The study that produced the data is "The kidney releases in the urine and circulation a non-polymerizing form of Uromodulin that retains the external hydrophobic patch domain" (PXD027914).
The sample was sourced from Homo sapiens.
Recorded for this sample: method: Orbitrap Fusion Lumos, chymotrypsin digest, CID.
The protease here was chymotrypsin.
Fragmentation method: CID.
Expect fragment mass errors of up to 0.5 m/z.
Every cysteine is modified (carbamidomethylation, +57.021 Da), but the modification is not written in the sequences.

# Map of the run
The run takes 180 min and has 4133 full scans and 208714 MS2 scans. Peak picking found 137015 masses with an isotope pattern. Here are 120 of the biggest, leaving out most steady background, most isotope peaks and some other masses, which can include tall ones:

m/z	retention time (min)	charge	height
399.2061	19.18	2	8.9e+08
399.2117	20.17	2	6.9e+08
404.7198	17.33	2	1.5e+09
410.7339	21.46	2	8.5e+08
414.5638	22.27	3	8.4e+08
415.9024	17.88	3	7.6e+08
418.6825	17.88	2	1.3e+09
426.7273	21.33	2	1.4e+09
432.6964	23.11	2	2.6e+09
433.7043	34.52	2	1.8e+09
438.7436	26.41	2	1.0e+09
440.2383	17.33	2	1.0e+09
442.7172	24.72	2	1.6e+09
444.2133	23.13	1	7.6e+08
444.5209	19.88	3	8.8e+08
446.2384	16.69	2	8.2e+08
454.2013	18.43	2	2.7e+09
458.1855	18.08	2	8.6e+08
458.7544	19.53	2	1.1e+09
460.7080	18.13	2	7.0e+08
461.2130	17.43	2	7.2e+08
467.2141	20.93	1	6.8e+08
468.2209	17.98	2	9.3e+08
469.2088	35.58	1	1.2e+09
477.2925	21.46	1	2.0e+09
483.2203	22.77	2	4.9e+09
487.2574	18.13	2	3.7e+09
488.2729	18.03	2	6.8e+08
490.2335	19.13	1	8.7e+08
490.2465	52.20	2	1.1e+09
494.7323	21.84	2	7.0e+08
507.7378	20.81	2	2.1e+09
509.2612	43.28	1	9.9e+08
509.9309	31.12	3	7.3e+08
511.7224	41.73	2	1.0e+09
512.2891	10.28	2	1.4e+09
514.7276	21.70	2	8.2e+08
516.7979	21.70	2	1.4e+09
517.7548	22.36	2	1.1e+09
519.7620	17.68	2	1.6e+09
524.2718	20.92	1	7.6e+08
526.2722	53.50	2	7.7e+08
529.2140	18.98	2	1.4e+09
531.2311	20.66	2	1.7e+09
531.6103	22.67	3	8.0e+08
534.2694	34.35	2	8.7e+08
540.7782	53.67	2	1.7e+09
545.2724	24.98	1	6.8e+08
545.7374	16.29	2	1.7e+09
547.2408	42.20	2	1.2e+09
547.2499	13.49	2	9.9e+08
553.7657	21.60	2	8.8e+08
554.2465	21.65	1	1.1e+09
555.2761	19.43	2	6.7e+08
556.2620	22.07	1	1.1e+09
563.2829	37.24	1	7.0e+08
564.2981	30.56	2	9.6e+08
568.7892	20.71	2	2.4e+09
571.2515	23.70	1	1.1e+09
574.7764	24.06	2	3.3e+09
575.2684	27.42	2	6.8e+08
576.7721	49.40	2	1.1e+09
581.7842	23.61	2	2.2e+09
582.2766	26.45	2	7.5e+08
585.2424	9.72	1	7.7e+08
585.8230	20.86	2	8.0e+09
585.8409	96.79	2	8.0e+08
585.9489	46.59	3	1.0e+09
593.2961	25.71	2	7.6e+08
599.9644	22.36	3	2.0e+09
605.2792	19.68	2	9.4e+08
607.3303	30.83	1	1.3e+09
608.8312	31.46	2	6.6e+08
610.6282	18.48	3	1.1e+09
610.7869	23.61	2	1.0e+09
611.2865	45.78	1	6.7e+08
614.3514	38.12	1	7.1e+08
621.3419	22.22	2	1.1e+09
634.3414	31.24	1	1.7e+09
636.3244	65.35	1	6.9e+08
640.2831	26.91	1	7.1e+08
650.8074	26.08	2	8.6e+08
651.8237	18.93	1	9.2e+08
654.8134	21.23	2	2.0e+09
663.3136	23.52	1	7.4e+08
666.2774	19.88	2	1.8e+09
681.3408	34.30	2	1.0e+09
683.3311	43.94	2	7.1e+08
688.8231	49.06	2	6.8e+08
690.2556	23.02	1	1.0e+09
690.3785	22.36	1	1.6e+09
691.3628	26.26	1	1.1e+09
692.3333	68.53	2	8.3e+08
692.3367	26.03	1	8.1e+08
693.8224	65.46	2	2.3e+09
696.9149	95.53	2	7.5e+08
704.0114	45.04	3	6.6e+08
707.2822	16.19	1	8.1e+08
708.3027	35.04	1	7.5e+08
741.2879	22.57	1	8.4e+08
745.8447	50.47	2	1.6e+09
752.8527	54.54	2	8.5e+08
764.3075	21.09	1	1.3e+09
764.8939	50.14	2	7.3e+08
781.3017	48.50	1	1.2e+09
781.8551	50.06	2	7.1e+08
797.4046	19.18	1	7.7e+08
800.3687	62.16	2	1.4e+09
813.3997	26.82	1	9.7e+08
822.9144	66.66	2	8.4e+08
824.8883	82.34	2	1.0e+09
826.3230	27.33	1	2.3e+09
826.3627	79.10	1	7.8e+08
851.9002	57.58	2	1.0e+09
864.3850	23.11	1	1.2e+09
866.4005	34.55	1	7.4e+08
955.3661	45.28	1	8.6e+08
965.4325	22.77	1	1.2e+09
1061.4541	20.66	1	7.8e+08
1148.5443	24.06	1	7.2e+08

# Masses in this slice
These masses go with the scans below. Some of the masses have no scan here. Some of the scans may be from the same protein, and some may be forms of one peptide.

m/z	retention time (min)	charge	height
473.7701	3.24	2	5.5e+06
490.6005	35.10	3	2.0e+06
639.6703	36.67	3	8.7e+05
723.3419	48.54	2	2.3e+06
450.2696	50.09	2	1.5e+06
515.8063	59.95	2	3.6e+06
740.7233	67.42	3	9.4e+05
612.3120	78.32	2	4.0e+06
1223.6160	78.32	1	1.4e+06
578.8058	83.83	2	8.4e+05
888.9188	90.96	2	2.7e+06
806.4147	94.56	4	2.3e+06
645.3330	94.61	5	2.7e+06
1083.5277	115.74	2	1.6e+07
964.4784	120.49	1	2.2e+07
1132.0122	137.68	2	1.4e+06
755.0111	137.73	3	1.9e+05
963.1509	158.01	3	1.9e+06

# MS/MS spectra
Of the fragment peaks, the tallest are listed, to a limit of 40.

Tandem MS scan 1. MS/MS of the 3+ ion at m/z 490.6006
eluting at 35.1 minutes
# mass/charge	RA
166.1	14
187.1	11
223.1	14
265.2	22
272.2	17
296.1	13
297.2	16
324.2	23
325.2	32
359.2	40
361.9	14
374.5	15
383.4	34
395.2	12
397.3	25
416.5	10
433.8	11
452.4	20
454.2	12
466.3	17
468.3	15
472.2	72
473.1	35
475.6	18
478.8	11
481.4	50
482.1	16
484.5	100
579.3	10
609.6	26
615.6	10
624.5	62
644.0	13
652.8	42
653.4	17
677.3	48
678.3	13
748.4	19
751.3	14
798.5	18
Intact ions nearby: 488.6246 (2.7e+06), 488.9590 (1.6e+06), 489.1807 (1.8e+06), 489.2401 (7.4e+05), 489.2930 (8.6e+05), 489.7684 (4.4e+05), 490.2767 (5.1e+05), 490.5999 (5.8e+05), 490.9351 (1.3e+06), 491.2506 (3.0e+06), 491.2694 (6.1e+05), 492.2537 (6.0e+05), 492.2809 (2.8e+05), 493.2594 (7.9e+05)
Call: DHIKEVAGARAVGF
Confidence in the match: very likely
Fragment annotation: y(1) = 166.1; y(2) = 223.1; y(7) = 677.3; y(8) = 748.4; y(12)++ = 609.6; b(6)++ = 361.9; b(7)++ = 397.3; b(12)++ = 624.5; b(13)++ = 652.8; b(12)-H2O++ = 615.6; b(13)-H2O++ = 644.0; a(4) = 466.3; b(9)-H2O++ or y(13)+++ = 452.4; prec-H2O+++ = 484.5; y(7) isotope = 678.3

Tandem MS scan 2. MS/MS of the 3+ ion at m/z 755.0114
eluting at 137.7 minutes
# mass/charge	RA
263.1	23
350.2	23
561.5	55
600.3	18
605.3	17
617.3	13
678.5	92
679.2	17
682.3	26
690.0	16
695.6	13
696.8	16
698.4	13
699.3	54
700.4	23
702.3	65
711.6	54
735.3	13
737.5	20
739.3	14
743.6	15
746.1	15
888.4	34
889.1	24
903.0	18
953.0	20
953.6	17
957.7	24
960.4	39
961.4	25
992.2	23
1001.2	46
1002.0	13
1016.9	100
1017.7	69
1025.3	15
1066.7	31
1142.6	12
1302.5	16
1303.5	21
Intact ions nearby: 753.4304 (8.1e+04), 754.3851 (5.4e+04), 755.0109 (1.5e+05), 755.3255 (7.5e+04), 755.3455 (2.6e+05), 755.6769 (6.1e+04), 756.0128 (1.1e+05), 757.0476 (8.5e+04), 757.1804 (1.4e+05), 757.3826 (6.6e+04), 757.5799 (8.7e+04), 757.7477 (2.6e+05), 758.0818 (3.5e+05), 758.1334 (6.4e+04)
Call: ADNWLVDTGDSEPQSQGLSPF
Confidence in the match: very likely
Fragment annotation: y(2) = 263.1; y(3) = 350.2; y(7) = 735.3; y(9) = 960.4; b(5) = 600.3; b(6) = 699.3; b(12) = 1303.5; b(18)++ = 957.7; b(19)++ = 1001.2; b(6)-NH3 = 682.3; b(19)-H2O++ = 992.2; b(6) isotope = 700.4; y(9) isotope = 961.4

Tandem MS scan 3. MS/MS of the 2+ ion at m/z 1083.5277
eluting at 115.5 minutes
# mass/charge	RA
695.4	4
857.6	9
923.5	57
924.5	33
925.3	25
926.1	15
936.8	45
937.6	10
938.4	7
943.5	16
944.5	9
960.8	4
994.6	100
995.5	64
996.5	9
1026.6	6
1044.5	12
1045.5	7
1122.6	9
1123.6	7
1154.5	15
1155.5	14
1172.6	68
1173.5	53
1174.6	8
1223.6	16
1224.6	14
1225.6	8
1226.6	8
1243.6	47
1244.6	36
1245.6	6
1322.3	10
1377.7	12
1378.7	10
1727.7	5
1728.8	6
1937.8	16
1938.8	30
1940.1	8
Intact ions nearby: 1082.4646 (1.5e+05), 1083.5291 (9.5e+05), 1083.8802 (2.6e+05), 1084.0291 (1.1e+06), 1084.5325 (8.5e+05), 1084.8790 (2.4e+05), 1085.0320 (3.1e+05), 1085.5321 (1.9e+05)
Call: EAVEQASN[Deamidated]LTQAPEEEPIPL
Confidence in the match: toss-up
Also possible: EAVEQ[Deamidated]ASNLTQAPEEEPIPL, long shot
Fragment annotation, assuming the first: y(8) = 923.5; y(9) = 994.6; y(10) = 1122.6; y(11) = 1223.6; b(9) = 943.5; b(10) = 1044.5; b(11) = 1172.6; b(12) = 1243.6; b(16) = 1727.7; b(18) = 1937.8; b(10)-H2O = 1026.6; b(11)-H2O = 1154.5; b(12)-NH3 = 1226.6; y(8) isotope = 924.5; b(9) isotope = 944.5; y(9) isotope = 995.5; b(10) isotope = 1045.5; y(10) isotope = 1123.6; b(11) isotope = 1173.5; y(11) isotope = 1224.6; b(12) isotope = 1244.6; b(16) isotope = 1728.8

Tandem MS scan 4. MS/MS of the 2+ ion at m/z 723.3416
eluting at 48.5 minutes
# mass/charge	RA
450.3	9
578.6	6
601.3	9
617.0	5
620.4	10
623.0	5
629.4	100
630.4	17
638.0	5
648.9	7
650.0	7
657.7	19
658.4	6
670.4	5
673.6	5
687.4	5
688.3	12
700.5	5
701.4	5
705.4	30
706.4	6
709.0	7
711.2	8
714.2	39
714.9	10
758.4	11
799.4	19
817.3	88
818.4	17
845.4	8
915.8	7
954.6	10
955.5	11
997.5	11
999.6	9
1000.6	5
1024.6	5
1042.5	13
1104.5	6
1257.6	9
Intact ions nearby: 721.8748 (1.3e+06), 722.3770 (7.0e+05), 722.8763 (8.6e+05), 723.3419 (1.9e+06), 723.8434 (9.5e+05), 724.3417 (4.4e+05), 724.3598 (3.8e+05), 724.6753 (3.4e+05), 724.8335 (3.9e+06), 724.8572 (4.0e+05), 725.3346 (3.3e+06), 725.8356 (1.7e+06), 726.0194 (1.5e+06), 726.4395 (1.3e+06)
Call: LVDTGDSEPQSQGL
Confidence in the match: very likely
Fragment annotation: y(6) = 629.4; y(7) = 758.4; y(8) = 845.4; b(6) = 601.3; b(7) = 688.3; b(8) = 817.3; b(10) = 1042.5; b(12) = 1257.6; b(7)-H2O = 670.4; b(8)-H2O = 799.4; prec-H2O++ = 714.2; y(6) isotope = 630.4; b(8) isotope = 818.4

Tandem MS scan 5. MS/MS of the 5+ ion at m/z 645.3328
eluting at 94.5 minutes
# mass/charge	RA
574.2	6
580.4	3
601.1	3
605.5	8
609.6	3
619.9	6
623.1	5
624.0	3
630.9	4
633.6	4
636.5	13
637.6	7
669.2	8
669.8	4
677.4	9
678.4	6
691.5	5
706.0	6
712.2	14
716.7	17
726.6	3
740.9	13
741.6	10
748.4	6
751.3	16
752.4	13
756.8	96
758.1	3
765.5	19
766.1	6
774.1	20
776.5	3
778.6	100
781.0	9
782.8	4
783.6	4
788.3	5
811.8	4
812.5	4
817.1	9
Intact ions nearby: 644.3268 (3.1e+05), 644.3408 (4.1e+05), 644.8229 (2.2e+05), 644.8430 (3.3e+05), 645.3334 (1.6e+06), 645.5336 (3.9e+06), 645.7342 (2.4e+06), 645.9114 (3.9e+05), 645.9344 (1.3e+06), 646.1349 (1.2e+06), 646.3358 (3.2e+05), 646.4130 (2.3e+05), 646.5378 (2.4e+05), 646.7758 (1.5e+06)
Call: ISCTN[Deamidated]KANLSQVADHLDHIKEVAGARAVGF
Confidence in the match: toss-up
Also possible: ISCTNKAN[Deamidated]LSQVADHLDHIKEVAGARAVGF, long shot; ISCTNKANLSQ[Deamidated]VADHLDHIKEVAGARAVGF, long shot
Fragment annotation, assuming the first: y(7) = 677.4; y(21)+++ = 740.9; y(22)+++ = 778.6

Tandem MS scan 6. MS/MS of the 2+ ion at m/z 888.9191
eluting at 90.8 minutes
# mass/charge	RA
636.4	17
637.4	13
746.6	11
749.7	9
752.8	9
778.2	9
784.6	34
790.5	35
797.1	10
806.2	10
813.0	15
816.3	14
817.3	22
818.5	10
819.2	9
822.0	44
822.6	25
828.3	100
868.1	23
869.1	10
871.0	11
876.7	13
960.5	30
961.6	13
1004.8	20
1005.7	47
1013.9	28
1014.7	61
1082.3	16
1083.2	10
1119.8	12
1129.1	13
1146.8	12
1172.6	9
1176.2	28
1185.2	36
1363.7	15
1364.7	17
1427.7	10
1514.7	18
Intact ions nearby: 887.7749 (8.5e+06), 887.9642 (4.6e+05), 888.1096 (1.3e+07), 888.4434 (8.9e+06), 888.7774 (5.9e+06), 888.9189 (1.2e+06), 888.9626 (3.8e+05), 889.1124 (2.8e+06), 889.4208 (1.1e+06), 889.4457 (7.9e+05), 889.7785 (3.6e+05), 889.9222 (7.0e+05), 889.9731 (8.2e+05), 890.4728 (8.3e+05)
Call: LVDTGDSEPQSQGLSPF
Confidence in the match: very likely
Fragment annotation: y(9) = 960.5; b(8) = 817.3; b(14) = 1427.7; b(15) = 1514.7; b(8) isotope = 818.5; y(9) isotope = 961.6

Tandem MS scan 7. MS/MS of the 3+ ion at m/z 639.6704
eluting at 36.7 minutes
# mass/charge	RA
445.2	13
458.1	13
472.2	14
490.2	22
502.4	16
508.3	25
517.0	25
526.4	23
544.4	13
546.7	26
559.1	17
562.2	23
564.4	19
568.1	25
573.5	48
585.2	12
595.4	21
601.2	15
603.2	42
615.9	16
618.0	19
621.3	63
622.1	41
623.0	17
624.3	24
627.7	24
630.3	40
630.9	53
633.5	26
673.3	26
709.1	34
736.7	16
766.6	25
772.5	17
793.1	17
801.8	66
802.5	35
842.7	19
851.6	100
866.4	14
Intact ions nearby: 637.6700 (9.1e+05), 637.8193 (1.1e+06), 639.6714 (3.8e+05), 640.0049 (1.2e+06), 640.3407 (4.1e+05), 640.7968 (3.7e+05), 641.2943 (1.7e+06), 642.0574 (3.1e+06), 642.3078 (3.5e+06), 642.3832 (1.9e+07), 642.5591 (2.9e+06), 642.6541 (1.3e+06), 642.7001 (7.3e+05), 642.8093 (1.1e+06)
Call: SQVADHLDHIKEVAGARA
Confidence in the match: near certain
Fragment annotation: y(5) = 445.2; y(6) = 544.4; y(7) = 673.3; y(9)++ = 458.1; y(13)++ = 709.1; y(14)++ = 766.6; y(15)++ = 801.8; y(16)++ = 851.6; b(8) = 866.4; b(9)++ = 502.4; b(10)++ = 559.1; b(14)++ = 772.5; y(10)++ or y(6)-H2O = 526.4

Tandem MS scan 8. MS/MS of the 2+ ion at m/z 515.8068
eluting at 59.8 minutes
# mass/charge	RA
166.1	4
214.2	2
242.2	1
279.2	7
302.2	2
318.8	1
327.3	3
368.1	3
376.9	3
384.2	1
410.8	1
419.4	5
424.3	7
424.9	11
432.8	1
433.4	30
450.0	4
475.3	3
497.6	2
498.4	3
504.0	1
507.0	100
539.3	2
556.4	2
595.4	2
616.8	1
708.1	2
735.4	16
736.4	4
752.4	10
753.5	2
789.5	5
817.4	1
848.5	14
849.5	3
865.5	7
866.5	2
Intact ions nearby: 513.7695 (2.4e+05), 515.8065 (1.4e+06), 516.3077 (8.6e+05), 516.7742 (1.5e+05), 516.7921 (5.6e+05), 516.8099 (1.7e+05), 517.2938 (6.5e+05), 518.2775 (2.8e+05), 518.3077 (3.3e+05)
Call: QLSRAPVIF
Confidence in the match: near certain
Fragment annotation: y(1) = 166.1; y(2) = 279.2; y(4) = 475.3; y(7) = 789.5; b(2) = 242.2; b(5) = 556.4; b(6)++ = 327.3; b(7) = 752.4; b(7)++ = 376.9; b(8) = 865.5; b(8)++ = 433.4; b(7)-NH3 = 735.4; b(8)-NH3 = 848.5; prec-H2O++ = 507.0; b(7)-NH3 isotope = 736.4; b(7) isotope = 753.5; b(8)-NH3 isotope = 849.5; b(8) isotope = 866.5

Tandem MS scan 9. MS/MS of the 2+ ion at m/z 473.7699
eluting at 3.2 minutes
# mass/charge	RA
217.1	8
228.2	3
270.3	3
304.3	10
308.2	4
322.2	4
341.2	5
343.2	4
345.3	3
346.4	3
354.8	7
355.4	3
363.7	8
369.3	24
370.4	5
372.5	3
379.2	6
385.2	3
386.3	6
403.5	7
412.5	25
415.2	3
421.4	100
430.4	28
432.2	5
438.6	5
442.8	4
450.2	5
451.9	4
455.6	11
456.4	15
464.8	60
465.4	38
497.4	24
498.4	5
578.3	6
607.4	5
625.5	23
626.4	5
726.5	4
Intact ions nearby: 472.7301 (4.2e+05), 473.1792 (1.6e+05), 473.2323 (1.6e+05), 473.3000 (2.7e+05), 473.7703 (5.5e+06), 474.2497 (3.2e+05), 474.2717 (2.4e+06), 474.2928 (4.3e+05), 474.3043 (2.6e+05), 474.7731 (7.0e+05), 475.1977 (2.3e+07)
Call: RLVKQTDS
Confidence in the match: near certain
Fragment annotation: y(3) = 322.2; y(4) = 450.2; y(5) = 578.3; b(2) = 270.3; b(3) = 369.3; b(4) = 497.4; b(5) = 625.5; b(6) = 726.5; b(7)++ = 421.4; y(4)-H2O = 432.2; b(5)-H2O = 607.4; prec-H2O++ = 464.8; b(3) isotope = 370.4; b(4) isotope = 498.4; b(5) isotope = 626.4

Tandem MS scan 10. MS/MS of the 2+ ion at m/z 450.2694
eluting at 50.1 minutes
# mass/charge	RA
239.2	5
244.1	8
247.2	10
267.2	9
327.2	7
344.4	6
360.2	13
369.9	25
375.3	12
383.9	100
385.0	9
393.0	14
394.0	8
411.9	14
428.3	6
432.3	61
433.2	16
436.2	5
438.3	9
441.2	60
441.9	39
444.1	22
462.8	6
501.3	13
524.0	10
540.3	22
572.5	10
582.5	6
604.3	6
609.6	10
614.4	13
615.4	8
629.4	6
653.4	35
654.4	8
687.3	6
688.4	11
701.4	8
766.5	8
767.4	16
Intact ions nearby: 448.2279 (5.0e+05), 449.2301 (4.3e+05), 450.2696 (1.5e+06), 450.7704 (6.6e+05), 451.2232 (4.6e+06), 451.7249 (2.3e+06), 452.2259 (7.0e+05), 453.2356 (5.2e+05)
Call: NRLGVLID
Confidence in the match: near certain
Fragment annotation: y(2) = 247.2; y(3) = 360.2; y(6) = 629.4; b(5) = 540.3; b(6) = 653.4; b(7) = 766.5; y(7)-H2O = 767.4; b(7)++ or b(3) = 383.9; b(6) isotope = 654.4

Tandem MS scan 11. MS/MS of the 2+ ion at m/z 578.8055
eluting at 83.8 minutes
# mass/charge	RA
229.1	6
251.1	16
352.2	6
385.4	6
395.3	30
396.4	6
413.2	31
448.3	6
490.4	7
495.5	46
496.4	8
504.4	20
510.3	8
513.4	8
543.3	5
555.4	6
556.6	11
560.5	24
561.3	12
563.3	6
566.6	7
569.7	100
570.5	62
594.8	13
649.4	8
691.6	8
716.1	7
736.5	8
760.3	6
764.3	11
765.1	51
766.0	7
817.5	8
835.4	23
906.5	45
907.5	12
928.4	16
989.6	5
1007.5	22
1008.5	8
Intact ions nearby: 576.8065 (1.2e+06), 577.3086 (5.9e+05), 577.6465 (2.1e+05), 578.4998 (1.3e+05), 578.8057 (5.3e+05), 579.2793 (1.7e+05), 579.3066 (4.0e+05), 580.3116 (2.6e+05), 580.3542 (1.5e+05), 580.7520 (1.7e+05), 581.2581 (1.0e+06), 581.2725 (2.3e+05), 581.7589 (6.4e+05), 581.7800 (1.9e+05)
Call: IDLAHVSVATM
Confidence in the match: near certain
Fragment annotation: y(2) = 251.1; y(9) = 928.4; b(2) = 229.1; b(4) = 413.2; b(6) = 649.4; b(7) = 736.5; b(8) = 835.4; b(9) = 906.5; b(10) = 1007.5; b(10)++ = 504.4; y(10)-H2O++ = 513.4; b(4)-H2O = 395.3; b(8)-H2O = 817.5; b(10)-H2O = 989.6; prec-H2O++ = 569.7; b(4)-H2O isotope = 396.4; b(9) isotope = 907.5; b(10) isotope = 1008.5

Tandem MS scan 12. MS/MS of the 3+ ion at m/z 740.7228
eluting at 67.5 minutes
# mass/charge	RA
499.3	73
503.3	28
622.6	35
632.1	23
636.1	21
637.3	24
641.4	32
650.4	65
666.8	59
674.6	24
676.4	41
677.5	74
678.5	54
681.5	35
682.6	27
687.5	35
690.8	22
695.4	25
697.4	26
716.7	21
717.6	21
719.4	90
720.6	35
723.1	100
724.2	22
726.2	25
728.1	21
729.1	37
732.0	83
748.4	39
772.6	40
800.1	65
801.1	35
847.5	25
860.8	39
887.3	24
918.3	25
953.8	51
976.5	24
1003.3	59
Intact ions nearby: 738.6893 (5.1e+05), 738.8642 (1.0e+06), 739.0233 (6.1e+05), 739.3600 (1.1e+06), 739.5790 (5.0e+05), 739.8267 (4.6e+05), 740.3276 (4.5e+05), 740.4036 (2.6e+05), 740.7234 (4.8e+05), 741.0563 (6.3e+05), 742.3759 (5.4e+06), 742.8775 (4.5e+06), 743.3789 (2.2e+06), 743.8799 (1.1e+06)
Relative to scan 7, this peptide measures about 303.16 Da heavier. Recurring here: that scan's b(14)++. Shifted by that mass, divided by the ion's charge: scan 7's y(5) to 748.4 (y(8) here), y(6) to 847.5 (y(9) here), y(7) to 976.5 (y(10) here), y(13)++ to 860.8 (y(16)++ here), y(14)++ to 918.3 (y(17)++ here).
Call: SQVADHLDHIKEVAGARAVGF
Confidence in the match: very likely
Fragment annotation: y(7) = 677.5; y(8) = 748.4; y(9) = 847.5; y(10) = 976.5; y(16)++ = 860.8; y(17)++ = 918.3; y(18)++ = 953.8; y(18)+++ = 636.1; b(12)++ = 687.5; b(14)++ = 772.6; b(13)-H2O++ = 728.1; y(19)++ or b(9) = 1003.3

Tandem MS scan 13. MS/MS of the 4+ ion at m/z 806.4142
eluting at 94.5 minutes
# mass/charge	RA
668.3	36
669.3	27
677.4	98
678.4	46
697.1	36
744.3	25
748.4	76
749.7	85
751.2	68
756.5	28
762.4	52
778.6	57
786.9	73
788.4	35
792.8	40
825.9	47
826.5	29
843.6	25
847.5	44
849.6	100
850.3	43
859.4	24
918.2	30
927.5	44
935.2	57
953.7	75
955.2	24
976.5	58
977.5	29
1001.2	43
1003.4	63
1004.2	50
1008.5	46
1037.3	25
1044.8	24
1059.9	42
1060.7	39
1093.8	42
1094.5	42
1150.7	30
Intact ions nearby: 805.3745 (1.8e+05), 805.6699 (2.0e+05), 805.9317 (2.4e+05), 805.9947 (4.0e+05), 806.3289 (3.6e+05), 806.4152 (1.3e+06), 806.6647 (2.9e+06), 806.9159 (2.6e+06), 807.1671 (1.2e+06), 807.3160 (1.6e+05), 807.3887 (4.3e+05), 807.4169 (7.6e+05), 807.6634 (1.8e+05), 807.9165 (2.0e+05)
Call: ISCTN[Deamidated]KANLSQVADHLDHIKEVAGARAVGF
Confidence in the match: long shot
Also possible: ISCTNKAN[Deamidated]LSQVADHLDHIKEVAGARAVGF, long shot; ISCTNKANLSQ[Deamidated]VADHLDHIKEVAGARAVGF, long shot
Fragment annotation, assuming the first: y(7) = 677.4; y(8) = 748.4; y(9) = 847.5; y(10) = 976.5; y(17)++ = 918.2; y(18)++ = 953.7; y(27)+++ = 955.2; y(29)+++ = 1037.3; b(17)++ = 935.2; y(7) isotope = 678.4; y(10) isotope = 977.5

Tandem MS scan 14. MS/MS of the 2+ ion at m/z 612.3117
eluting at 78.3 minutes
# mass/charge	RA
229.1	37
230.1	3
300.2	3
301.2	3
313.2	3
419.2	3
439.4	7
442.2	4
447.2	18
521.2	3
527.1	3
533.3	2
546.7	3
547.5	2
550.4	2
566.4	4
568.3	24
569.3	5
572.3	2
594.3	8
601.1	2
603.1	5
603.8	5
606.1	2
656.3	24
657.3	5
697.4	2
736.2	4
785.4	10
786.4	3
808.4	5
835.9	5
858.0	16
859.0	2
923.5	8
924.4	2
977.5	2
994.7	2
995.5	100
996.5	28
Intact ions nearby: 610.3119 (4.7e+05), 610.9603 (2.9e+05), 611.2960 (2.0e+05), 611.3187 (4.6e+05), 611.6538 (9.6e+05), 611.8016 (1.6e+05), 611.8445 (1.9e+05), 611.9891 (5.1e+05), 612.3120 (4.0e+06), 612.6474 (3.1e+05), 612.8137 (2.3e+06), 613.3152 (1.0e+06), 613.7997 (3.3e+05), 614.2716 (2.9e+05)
Call: TQAPEEEPIPL
Confidence in the match: near certain
Fragment annotation: y(2) = 229.1; y(4) = 439.4; y(5) = 568.3; y(6) = 697.4; y(8) = 923.5; b(2) = 230.1; b(3) = 301.2; b(5) = 527.1; b(6) = 656.3; b(7) = 785.4; b(9) = 995.5; y(5)-H2O = 550.4; y(7)-H2O = 808.4; b(9)-H2O = 977.5; y(5) isotope = 569.3; b(6) isotope = 657.3; b(7) isotope = 786.4; y(8) isotope = 924.4; b(9) isotope = 996.5

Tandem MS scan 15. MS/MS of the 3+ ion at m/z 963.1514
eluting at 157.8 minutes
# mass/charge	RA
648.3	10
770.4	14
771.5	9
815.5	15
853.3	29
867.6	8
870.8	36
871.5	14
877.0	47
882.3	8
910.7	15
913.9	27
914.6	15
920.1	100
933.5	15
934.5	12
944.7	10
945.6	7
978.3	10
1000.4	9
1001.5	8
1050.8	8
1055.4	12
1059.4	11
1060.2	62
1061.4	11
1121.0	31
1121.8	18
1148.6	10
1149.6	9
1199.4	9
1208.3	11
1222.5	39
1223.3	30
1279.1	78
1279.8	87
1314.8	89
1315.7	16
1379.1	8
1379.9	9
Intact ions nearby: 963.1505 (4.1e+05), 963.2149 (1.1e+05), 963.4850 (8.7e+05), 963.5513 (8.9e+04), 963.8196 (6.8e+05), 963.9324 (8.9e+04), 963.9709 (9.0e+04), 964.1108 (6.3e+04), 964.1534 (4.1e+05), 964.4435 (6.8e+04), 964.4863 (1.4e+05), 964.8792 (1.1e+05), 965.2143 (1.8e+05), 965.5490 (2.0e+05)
Call: GGDFDGVPRVPEGLEDVSKYPDLIAEL
Confidence in the match: very likely
Fragment annotation: y(7) = 770.4; y(8) = 933.5; y(10) = 1148.6; y(17)++ = 944.7; y(20)++ = 1121.0; b(7) = 648.3; b(10) = 1000.4; b(17)++ = 870.8; b(18)++ = 913.9; b(19)++ = 978.3; b(20)++ = 1059.4; b(23)++ = 1222.5; b(24)++ = 1279.1; y(7) isotope = 771.5

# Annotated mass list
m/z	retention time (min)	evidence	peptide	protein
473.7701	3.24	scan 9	RLVKQTDS	DPEP1
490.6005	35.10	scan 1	DHIKEVAGARAVGF	DPEP1
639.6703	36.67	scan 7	SQVADHLDHIKEVAGARA	DPEP1
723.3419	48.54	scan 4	LVDTGDSEPQSQGL	DPEP1
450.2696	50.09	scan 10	NRLGVLID	DPEP1
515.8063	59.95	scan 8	QLSRAPVIF	DPEP1
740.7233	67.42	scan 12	SQVADHLDHIKEVAGARAVGF	DPEP1
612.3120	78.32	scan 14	TQAPEEEPIPL	DPEP1
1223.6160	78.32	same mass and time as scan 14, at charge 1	TQAPEEEPIPL	DPEP1
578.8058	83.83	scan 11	IDLAHVSVATM	DPEP1
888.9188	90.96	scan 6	LVDTGDSEPQSQGLSPF	DPEP1
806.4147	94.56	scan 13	ISCTN[Deamidated]KANLSQVADHLDHIKEVAGARAVGF (only a guess)	DPEP1, if the peptide is right
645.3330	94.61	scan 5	ISCTN[Deamidated]KANLSQVADHLDHIKEVAGARAVGF (only a guess)	DPEP1, if the peptide is right
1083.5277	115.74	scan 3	EAVEQASN[Deamidated]LTQAPEEEPIPL (uncertain)	DPEP1, if the peptide is right
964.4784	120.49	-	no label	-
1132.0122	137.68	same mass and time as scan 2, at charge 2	ADNWLVDTGDSEPQSQGLSPF	DPEP1
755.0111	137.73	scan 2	ADNWLVDTGDSEPQSQGLSPF	DPEP1
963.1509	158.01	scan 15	GGDFDGVPRVPEGLEDVSKYPDLIAEL	DPEP1

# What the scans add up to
- Scans 1, 2, 4, 6, 7, 8, 9, 10, 11, 12, 14 and 15: 12 peptides of Dipeptidase 1 (DPEP1, P16444). These scans cover residues 175-195, 204-220, 225-233, 254-261, 281-328 and 360-370 of its 411 residues. Scans 3, 5 and 13 may belong here too.